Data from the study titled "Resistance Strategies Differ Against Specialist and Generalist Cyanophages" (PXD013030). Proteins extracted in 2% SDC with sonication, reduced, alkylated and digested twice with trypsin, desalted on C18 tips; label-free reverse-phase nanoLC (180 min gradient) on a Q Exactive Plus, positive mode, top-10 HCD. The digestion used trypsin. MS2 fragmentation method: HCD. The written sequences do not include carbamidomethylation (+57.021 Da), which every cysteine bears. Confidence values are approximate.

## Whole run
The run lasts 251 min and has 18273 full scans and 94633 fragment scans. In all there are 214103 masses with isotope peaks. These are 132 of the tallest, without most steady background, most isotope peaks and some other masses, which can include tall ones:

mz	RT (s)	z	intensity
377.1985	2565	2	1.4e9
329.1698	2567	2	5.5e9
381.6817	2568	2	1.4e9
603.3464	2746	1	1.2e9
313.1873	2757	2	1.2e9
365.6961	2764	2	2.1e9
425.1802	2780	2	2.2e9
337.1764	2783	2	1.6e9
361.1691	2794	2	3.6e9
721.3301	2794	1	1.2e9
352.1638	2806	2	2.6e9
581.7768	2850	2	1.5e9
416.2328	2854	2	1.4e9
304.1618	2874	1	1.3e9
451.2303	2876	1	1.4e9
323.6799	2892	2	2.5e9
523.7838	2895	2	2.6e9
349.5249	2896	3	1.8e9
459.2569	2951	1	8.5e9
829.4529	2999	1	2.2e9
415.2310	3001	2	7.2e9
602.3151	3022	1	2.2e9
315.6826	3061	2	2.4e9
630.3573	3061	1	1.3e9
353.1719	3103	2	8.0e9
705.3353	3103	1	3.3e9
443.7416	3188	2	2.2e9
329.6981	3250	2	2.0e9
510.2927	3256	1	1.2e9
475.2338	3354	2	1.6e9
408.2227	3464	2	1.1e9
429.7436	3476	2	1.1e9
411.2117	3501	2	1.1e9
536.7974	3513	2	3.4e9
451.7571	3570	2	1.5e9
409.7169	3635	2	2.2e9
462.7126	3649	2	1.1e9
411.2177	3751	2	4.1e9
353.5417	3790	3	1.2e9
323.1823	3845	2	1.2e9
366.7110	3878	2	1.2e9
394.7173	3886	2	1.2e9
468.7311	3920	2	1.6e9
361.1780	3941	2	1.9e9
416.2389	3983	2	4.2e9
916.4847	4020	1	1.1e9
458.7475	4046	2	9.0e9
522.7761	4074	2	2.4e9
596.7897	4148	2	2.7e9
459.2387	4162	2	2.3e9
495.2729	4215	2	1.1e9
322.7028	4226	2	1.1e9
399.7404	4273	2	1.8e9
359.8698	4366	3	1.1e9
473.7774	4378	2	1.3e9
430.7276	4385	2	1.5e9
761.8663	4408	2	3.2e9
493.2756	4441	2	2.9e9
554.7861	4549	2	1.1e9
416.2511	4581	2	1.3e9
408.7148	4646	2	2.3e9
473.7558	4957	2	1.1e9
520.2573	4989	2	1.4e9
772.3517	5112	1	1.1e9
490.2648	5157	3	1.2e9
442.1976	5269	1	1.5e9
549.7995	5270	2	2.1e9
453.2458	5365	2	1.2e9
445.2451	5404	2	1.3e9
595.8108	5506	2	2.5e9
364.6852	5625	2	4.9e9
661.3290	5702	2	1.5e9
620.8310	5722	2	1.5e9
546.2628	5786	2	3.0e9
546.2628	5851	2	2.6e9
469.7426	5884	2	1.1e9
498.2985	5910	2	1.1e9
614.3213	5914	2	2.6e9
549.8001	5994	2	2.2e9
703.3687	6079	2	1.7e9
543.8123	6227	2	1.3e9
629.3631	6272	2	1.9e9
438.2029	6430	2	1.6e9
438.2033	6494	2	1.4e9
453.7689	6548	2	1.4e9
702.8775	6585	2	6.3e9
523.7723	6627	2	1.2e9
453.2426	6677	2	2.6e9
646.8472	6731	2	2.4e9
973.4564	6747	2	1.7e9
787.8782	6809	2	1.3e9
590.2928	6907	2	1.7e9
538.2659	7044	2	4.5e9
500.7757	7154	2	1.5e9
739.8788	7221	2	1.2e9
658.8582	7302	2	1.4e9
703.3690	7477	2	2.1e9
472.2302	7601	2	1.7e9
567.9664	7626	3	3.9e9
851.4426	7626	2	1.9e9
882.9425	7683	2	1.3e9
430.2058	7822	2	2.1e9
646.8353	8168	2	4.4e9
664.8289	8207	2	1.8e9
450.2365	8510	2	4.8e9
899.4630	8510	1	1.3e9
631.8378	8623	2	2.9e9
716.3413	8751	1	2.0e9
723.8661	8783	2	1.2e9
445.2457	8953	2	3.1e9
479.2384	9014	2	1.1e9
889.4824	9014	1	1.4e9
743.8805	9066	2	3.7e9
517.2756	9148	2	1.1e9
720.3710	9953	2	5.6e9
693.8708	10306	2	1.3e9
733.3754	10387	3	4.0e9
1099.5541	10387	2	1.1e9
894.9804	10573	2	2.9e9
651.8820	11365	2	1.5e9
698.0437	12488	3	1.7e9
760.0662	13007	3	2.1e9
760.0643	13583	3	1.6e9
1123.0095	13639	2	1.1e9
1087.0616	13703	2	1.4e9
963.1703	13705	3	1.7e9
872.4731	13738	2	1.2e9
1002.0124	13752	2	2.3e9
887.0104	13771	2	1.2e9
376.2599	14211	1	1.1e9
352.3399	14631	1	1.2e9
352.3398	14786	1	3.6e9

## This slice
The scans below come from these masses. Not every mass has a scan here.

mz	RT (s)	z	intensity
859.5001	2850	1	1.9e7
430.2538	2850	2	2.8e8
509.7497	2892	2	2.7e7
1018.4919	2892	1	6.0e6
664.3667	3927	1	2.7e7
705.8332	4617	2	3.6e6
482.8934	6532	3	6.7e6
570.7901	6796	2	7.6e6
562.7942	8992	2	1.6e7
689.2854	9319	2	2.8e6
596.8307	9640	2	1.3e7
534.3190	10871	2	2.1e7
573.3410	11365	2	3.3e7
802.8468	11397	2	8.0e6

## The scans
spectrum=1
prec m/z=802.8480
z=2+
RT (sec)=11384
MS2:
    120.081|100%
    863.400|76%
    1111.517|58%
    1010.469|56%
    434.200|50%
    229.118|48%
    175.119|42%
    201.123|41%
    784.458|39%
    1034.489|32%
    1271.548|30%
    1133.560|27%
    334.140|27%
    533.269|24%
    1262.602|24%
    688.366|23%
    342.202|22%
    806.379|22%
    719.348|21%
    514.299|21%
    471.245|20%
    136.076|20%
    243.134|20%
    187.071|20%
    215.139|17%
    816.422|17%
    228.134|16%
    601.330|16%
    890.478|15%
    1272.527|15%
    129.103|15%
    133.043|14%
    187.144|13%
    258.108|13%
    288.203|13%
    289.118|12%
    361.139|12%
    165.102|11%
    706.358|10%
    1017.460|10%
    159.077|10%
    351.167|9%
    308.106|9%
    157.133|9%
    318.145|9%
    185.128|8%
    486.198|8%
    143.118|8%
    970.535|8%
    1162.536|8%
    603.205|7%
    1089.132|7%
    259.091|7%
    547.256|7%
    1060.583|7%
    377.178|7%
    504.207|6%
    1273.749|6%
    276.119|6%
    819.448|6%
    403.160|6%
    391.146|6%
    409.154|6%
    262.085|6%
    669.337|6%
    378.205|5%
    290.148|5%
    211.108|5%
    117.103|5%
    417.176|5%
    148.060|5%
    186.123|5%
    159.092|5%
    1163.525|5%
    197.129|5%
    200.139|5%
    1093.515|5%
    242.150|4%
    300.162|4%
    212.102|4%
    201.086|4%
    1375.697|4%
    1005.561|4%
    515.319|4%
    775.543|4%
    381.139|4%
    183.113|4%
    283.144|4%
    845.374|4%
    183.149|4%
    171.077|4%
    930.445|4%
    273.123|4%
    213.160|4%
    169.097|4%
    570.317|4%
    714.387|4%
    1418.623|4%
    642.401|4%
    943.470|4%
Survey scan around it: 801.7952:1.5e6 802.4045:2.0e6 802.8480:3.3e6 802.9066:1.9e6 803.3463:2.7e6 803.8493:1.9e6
Annotated peaks: 120.081 [imm. F], 863.400 [y8], 1111.517 [y10], 1010.469 [y9], 434.200 [y4], 175.119 [y1], 1271.548 [y11], 334.140 [b3], 533.269 [y5], 806.379 [y7], 719.348 [y6], 187.071 [b2], 133.043 [imm. C(cam)], 159.077 [a2], 308.106 [FC internal], 547.256 [y10-H2O++], 377.178 [y3], 391.146 [FCT-H2O internal], 409.154 [FCT internal], 262.085 [CT internal], 290.148 [y2], 417.176 [y4-NH3], 159.092 [imm. W], 1093.515 [y10-H2O], 273.123 [y2-NH3], 1418.623 [y12]
ID: DAFCTFGSWVGSDR
P(correct): 0.99

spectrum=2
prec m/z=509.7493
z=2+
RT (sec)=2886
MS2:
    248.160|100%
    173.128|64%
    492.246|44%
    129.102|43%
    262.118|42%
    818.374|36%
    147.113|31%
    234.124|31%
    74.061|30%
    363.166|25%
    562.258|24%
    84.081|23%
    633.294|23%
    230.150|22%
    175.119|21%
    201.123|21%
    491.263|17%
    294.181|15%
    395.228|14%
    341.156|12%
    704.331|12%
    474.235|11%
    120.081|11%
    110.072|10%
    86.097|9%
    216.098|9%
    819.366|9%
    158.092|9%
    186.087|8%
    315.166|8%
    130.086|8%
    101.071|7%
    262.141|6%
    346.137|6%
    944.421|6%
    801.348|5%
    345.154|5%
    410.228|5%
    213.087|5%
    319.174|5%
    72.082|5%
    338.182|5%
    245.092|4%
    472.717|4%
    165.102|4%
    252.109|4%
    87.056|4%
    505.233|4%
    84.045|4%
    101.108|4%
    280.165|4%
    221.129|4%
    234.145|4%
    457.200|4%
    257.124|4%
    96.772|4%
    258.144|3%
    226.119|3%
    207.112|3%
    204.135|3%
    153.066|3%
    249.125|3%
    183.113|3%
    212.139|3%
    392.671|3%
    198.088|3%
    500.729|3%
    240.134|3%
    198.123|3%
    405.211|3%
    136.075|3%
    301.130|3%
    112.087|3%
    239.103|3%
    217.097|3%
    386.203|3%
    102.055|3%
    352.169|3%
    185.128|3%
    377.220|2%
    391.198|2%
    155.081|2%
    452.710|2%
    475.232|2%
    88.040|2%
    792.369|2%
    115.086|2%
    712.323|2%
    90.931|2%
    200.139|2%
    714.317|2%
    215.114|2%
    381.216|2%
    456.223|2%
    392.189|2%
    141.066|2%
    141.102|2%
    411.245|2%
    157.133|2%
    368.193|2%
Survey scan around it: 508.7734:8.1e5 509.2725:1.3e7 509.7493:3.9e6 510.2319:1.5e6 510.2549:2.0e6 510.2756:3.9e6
Annotated peaks: 173.128 [a2], 818.374 [y9], 74.061 [a1], 562.258 [y6], 633.294 [y7], 175.119 [y1], 201.123 [b2], 704.331 [y8], 158.092 [y1-NH3], 186.087 [AGG internal], 315.166 [b3], 801.348 [y9-NH3], 319.174 [y3], 72.082 [imm. V], 87.056 [imm. N], 505.233 [y5], 84.045 [imm. E-H2O], 257.124 [NAA internal], 183.113 [b2-H2O], 112.087 [imm. R-NH3], 386.203 [b4], 102.055 [imm. E], 368.193 [b4-H2O]
ID: TVNAAGGEGSR
P(correct): 0.99

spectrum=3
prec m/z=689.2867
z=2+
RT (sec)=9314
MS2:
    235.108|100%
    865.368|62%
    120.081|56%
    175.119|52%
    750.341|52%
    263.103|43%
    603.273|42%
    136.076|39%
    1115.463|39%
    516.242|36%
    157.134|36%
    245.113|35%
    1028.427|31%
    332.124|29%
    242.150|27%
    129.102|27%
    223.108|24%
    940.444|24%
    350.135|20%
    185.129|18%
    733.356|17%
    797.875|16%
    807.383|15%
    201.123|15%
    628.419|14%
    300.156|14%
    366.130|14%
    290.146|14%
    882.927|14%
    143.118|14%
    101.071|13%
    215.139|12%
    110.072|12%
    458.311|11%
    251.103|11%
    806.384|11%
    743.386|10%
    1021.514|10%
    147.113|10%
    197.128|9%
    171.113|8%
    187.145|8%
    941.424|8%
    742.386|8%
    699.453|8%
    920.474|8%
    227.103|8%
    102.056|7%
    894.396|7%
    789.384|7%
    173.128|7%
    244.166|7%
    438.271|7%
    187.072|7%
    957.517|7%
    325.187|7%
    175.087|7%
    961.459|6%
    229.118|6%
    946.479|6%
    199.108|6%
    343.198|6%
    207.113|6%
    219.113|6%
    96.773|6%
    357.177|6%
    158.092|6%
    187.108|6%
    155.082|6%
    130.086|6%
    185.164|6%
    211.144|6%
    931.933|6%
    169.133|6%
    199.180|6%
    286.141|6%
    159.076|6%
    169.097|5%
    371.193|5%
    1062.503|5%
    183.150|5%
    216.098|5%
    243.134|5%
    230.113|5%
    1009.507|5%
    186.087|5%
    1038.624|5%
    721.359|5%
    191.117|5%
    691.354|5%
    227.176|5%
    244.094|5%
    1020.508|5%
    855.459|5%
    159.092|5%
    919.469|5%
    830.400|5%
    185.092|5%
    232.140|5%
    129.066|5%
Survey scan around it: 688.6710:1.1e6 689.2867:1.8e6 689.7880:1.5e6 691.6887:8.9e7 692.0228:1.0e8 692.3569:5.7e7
Annotated peaks: 235.108 [a2], 865.368 [y7], 120.081 [imm. F], 175.119 [y1], 750.341 [y6], 263.103 [b2], 603.273 [y5], 136.076 [imm. Y], 1115.463 [y9], 516.242 [y4], 1028.427 [y8], 332.124 [b3-H2O], 223.108 [SY-CO internal], 350.135 [b3], 366.130 [SYD internal], 290.146 [y2], 251.103 [SY internal], 227.103 [PE internal], 102.056 [imm. E], 199.108 [PE-CO internal], 158.092 [y1-NH3], 185.092 [SP internal]
ID: DFSYDFSPEDR
P(correct): 0.99

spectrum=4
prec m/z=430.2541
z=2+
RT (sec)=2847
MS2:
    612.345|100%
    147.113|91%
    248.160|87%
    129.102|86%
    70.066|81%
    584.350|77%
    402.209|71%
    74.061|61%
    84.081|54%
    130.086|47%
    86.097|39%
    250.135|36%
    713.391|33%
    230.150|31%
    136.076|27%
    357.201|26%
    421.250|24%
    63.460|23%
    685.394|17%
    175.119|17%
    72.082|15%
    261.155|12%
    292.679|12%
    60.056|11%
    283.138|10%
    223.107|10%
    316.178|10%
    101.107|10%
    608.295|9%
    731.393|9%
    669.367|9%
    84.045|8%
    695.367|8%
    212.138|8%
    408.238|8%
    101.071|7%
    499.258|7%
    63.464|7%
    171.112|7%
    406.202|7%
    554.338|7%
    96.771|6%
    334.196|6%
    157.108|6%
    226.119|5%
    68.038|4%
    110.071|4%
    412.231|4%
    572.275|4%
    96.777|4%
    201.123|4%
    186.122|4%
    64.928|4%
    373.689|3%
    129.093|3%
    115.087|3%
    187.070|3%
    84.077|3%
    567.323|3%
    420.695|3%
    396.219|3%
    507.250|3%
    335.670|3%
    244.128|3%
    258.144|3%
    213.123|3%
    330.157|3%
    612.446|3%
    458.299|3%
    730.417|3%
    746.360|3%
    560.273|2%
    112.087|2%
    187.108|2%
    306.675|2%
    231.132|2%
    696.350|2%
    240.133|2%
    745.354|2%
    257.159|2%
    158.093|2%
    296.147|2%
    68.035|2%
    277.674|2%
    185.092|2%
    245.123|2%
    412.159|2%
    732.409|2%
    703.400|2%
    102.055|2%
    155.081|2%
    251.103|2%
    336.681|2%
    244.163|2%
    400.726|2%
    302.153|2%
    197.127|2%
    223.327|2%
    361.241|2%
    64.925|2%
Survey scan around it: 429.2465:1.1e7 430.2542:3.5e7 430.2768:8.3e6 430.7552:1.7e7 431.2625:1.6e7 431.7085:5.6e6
Annotated peaks: 612.345 [b6], 147.113 [y1], 248.160 [y2], 129.102 [y1-H2O], 70.066 [imm. P], 584.350 [a6], 402.209 [b4], 74.061 [imm. T], 84.081 [imm. K-NH3], 130.086 [y1-NH3], 86.097 [imm. L/I], 250.135 [b5++], 713.391 [b7], 230.150 [y2-H2O], 357.201 [b7++], 421.250 [p-H2O++], 685.394 [y7-H2O], 101.107 [imm. K], 499.258 [b5], 458.299 [y4], 112.087 [imm. R-NH3], 306.675 [b6++], 231.132 [y2-NH3], 703.400 [y7], 155.081 [GP internal], 361.241 [y3]
ID: RSTGPITK
P(correct): 0.95

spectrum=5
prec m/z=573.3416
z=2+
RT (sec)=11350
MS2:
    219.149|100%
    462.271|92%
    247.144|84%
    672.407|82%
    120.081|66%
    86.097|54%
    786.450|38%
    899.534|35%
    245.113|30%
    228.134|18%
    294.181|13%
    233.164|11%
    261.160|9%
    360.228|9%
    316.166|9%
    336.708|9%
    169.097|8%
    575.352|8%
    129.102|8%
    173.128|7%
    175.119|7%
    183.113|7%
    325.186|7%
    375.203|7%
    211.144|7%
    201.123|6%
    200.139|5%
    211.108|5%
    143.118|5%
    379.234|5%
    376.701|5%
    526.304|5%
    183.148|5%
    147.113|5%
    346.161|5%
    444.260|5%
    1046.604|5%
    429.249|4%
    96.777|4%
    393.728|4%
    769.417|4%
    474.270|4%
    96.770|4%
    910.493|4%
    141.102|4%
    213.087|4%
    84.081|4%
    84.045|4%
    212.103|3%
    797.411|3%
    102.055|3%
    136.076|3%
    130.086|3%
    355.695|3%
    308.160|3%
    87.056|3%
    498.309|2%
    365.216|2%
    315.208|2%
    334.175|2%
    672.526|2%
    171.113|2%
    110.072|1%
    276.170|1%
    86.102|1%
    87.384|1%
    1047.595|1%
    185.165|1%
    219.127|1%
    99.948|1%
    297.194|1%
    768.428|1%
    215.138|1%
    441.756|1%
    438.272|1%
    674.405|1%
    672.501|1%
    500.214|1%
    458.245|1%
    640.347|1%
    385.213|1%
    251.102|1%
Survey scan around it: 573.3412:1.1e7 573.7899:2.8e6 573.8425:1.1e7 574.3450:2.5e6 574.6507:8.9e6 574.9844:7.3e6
Annotated peaks: 219.149 [a2], 462.271 [y4], 247.144 [b2], 672.407 [y6], 120.081 [imm. F], 86.097 [imm. L/I], 786.450 [y7], 899.534 [y8], 228.134 [LN internal], 294.181 [y2], 233.164 [FL-CO internal], 261.160 [FL internal], 360.228 [b3], 316.166 [PAF internal], 336.708 [y6++], 169.097 [PA internal], 575.352 [y5], 129.102 [y1-H2O], 325.186 [LNP internal], 375.203 [FLN internal], 211.144 [PI internal], 200.139 [LN-CO internal], 379.234 [PIPA internal], 526.304 [PIPAF internal], 183.148 [PI-CO internal], 147.113 [y1], 444.260 [y4-H2O], 1046.604 [y9], 429.249 [IPAF internal], 393.728 [y7++], 769.417 [y7-NH3], 474.270 [b4], 141.102 [PA-CO internal], 84.081 [imm. K-NH3], 212.103 [NP internal], 130.086 [y1-NH3], 87.056 [imm. N], 365.216 [y3], 276.170 [y2-H2O], 441.756 [y8-NH3++], 438.272 [LNPI internal], 385.213 [y7-NH3++]
ID: VFLNPIPAFK
P(correct): 0.99

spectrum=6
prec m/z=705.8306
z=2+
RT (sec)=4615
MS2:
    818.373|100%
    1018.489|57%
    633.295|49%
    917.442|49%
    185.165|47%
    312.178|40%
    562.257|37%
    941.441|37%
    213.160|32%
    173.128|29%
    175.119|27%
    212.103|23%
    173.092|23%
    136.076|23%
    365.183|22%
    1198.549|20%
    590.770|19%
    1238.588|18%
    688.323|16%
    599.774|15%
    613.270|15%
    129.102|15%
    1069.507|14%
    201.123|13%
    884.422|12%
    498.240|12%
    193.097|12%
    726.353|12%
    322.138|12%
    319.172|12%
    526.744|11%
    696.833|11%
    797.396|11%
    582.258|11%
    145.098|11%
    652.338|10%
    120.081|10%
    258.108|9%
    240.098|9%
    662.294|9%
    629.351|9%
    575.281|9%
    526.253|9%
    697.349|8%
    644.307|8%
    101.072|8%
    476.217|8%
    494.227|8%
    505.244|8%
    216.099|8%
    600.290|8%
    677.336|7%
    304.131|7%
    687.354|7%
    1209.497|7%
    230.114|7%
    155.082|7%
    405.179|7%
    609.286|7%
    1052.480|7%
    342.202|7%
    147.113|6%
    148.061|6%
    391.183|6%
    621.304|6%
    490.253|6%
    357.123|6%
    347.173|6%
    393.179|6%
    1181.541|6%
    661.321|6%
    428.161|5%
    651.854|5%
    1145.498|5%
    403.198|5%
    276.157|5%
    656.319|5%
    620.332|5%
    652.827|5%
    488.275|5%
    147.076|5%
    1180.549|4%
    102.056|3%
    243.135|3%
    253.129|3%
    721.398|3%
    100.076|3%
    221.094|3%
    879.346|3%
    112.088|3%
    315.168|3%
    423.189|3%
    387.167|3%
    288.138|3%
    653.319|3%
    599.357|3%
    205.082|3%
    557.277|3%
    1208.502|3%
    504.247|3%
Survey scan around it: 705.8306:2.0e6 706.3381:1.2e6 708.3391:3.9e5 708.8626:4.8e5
Against scan 2, the neutral mass is about 392.16 Da heavier. Recurring here: scan 2's y1, y3, y6, y7 and y9.
Annotated peaks: 818.373 [y9], 1018.489 [y11], 633.295 [y7], 917.442 [y10], 562.257 [y6], 173.128 [TV-CO internal], 175.119 [y1], 212.103 [b3-H2O], 173.092 [b2], 136.076 [imm. Y], 365.183 [a4], 1238.588 [y13], 201.123 [TV internal], 193.097 [GY-CO internal], 322.138 [TGY internal], 319.172 [y3], 696.833 [p-H2O++], 145.098 [a2], 575.281 [b6-H2O], 476.217 [b5-H2O], 494.227 [b5], 304.131 [TGY-H2O internal], 230.114 [b3], 155.082 [b2-H2O], 393.179 [b4], 1181.541 [y12], 102.056 [imm. E], 221.094 [GY internal], 112.088 [imm. R-NH3], 315.168 [TVN internal], 423.189 [TGYT internal]
ID: ATGYTVNAAGGEGSR
P(correct): 0.90

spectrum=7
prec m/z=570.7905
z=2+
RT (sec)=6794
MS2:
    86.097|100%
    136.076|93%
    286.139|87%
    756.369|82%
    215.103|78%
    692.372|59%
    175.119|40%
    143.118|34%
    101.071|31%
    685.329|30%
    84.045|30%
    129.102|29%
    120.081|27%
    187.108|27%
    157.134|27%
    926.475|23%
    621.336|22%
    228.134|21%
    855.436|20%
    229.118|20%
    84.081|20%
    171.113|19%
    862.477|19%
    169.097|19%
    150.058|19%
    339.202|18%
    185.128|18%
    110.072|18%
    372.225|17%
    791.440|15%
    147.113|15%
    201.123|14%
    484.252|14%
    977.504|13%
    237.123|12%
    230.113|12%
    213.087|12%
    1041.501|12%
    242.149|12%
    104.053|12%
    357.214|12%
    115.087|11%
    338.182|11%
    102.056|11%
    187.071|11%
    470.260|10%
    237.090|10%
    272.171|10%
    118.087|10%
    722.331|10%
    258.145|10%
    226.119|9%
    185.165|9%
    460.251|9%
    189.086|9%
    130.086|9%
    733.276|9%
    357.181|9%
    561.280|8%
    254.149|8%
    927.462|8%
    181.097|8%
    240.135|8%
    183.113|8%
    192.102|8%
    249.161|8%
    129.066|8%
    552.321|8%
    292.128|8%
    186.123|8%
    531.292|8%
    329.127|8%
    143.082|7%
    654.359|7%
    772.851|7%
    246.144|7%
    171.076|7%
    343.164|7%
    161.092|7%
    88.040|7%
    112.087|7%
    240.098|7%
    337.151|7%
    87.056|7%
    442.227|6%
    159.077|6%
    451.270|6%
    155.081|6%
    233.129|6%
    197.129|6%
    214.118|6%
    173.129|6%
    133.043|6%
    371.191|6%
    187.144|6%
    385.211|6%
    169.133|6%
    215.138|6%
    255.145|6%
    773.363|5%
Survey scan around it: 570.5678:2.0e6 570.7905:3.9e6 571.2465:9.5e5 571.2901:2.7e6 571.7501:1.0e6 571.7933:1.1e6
Annotated peaks: 86.097 [imm. L/I], 136.076 [imm. Y], 286.139 [b3], 756.369 [y6], 215.103 [b2], 692.372 [y6-CH4SO], 175.119 [y1], 685.329 [y5], 187.108 [a2], 926.475 [y8], 621.336 [y5-CH4SO], 855.436 [y7], 862.477 [y8-CH4SO], 791.440 [y7-CH4SO], 977.504 [y9-CH4SO], 1041.501 [y9], 242.149 [AVA internal], 104.053 [imm. M], 357.214 [a4], 338.182 [y2], 258.145 [a3], 88.040 [imm. D], 112.087 [imm. R-NH3], 451.270 [y3], 385.211 [b4]
ID: VDAVASM(+15.99)LYR
P(correct): 0.99

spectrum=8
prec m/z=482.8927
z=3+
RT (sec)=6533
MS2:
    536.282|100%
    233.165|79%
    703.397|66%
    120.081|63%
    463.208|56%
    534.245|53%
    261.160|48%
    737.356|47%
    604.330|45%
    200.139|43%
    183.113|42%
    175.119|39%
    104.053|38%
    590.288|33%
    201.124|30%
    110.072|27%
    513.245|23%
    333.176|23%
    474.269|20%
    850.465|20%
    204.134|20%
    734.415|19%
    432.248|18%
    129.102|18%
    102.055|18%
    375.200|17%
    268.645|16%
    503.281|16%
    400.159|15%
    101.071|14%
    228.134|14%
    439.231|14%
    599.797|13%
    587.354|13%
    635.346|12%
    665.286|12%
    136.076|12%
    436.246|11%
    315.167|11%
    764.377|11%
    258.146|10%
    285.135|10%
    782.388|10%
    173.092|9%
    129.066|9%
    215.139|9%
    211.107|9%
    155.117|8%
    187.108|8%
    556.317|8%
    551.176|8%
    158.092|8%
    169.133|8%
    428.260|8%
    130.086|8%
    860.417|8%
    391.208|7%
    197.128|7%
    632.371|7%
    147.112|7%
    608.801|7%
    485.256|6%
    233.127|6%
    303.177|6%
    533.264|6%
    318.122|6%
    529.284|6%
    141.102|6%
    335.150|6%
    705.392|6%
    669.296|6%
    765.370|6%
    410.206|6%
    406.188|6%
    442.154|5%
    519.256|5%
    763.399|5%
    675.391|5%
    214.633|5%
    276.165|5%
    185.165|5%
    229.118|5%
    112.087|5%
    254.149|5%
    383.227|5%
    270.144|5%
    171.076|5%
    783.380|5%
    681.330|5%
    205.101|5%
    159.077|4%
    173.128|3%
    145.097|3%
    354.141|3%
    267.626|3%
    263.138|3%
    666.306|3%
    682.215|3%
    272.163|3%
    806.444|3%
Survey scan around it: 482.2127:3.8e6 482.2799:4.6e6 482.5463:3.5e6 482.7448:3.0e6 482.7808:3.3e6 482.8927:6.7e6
Annotated peaks: 120.081 [imm. F], 463.208 [y4], 534.245 [y5], 175.119 [y1], 104.053 [imm. M], 110.072 [imm. H], 513.245 [b4], 400.159 [b3], 665.286 [y6], 764.377 [b7-H2O], 285.135 [b2], 782.388 [b7], 158.092 [y1-NH3], 318.122 [y2-NH3], 335.150 [y2], 406.188 [y3], 112.087 [imm. R-NH3], 383.227 [IPAT internal], 270.144 [PAT internal], 681.330 [b6], 267.626 [y5++]
ID: FHDIPATMAGACR
P(correct): 0.99

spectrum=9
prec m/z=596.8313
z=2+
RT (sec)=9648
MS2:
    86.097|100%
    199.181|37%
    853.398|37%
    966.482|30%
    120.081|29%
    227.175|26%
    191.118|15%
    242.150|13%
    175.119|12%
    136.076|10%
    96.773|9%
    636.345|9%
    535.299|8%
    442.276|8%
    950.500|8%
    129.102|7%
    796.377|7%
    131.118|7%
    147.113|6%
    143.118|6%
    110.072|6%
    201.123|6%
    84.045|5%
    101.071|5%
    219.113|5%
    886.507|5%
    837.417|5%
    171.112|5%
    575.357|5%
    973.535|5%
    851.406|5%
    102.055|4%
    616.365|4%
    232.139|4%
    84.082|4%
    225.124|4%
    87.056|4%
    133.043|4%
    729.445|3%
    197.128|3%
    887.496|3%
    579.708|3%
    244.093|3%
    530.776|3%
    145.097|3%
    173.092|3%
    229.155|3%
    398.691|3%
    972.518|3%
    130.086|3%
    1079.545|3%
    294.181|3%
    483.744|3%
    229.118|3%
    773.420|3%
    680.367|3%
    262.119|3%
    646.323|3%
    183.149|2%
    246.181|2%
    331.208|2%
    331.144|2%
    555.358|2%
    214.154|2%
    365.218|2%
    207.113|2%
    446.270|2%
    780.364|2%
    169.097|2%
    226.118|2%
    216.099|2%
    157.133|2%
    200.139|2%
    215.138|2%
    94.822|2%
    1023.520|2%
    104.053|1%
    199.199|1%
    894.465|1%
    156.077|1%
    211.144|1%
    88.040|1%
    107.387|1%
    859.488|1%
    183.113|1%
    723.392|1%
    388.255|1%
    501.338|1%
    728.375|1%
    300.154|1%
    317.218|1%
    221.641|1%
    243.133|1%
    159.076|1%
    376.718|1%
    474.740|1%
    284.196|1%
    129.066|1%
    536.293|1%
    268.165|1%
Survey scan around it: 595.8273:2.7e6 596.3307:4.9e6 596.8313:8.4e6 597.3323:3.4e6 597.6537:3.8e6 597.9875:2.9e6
Annotated peaks: 86.097 [imm. L/I], 199.181 [a2], 853.398 [y8], 966.482 [y9], 120.081 [imm. F], 227.175 [b2], 175.119 [y1], 636.345 [y6], 535.299 [y5], 796.377 [y7], 143.118 [LG-CO internal], 171.112 [LG internal], 232.139 [y2], 133.043 [imm. C(cam)], 398.691 [y7++], 483.744 [y9++], 331.208 [y3], 331.144 [LGC internal], 159.076 [TG internal], 474.740 [y9-H2O++], 284.196 [LLG internal]
ID: LLLGCTGFVGR
P(correct): 0.99

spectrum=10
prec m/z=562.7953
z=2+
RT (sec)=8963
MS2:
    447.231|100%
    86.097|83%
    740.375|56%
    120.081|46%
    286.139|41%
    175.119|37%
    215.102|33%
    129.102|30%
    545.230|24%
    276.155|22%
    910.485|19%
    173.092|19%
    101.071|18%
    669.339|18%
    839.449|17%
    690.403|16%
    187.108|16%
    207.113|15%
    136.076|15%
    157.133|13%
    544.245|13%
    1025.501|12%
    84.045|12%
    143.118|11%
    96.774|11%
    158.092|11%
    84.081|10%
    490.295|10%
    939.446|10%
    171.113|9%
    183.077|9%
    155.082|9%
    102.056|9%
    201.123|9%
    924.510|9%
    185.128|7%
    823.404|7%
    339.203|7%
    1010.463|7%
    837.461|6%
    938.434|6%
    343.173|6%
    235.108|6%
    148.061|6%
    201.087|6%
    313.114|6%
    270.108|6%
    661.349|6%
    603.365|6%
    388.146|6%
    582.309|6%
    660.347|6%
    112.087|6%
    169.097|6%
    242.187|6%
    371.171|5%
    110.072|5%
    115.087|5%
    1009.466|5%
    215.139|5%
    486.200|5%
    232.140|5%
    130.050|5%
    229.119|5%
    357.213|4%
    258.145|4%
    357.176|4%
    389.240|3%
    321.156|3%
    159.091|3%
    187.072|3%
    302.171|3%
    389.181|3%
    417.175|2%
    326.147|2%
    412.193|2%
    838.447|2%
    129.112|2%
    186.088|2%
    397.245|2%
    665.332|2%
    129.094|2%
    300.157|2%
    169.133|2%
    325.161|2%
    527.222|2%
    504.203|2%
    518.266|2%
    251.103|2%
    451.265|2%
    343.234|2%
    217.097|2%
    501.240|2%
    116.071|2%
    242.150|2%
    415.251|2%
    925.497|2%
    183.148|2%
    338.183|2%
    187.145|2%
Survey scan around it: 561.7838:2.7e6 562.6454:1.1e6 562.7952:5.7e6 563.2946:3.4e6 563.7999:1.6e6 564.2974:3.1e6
Against scan 7, the neutral mass is about 15.99 Da lighter. The peaks in common include that scan's b2, b3, y1, y2 and y3. Moved by the same mass: that scan's y5 to 669.339, y6 to 740.375, y7 to 839.449, y8 to 910.485, y9 to 1025.501.
Annotated peaks: 447.231 [y8-NH3++], 86.097 [imm. L/I], 740.375 [y6], 286.139 [b3], 175.119 [y1], 215.102 [b2], 910.485 [y8], 669.339 [y5], 839.449 [y7], 187.108 [a2], 136.076 [imm. Y], 1025.501 [y9], 143.118 [AV-CO internal], 158.092 [y1-NH3], 171.113 [AV internal], 582.309 [y4], 112.087 [imm. R-NH3], 258.145 [a3], 357.176 [DAVA internal], 321.156 [y2-NH3], 187.072 [DA internal], 129.112 [imm. R], 451.265 [y3], 242.150 [AVA internal], 338.183 [y2]
ID: VDAVASMLYR
P(correct): 0.99

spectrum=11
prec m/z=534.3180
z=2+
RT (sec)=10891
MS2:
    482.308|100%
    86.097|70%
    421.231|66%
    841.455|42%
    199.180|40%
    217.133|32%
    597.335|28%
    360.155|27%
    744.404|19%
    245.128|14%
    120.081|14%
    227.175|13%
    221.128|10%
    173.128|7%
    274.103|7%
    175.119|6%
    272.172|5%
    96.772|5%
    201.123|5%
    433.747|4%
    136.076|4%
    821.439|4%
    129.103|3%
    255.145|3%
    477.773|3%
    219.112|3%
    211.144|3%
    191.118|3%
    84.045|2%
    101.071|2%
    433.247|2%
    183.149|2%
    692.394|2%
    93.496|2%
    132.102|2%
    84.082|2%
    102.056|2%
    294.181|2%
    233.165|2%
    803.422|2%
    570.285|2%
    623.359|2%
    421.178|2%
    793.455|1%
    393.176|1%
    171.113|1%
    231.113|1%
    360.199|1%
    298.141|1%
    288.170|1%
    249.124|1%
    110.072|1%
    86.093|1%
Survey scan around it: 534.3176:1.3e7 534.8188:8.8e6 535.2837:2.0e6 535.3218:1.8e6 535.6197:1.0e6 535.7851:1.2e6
Annotated peaks: 482.308 [y4], 86.097 [imm. L/I], 421.231 [y7++], 841.455 [y7], 199.180 [a2], 217.133 [PF-CO internal], 597.335 [y5], 360.155 [PFD internal], 744.404 [y6], 245.128 [PF internal], 120.081 [imm. F], 227.175 [b2], 175.119 [y1], 272.172 [y2], 255.145 [y2-NH3], 477.773 [y8++], 211.144 [LP internal], 183.149 [LP-CO internal]
ID: ILPFDPLPR
P(correct): 0.98

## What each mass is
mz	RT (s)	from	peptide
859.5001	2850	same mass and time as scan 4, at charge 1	RSTGPITK
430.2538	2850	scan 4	RSTGPITK
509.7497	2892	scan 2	TVNAAGGEGSR
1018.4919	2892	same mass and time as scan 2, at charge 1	TVNAAGGEGSR
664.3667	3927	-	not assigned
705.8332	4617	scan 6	ATGYTVNAAGGEGSR
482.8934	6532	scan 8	FHDIPATMAGACR
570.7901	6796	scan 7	VDAVASM(+15.99)LYR
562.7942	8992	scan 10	VDAVASMLYR
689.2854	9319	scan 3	DFSYDFSPEDR
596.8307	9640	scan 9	LLLGCTGFVGR
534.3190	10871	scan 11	ILPFDPLPR
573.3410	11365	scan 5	VFLNPIPAFK
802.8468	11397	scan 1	DAFCTFGSWVGSDR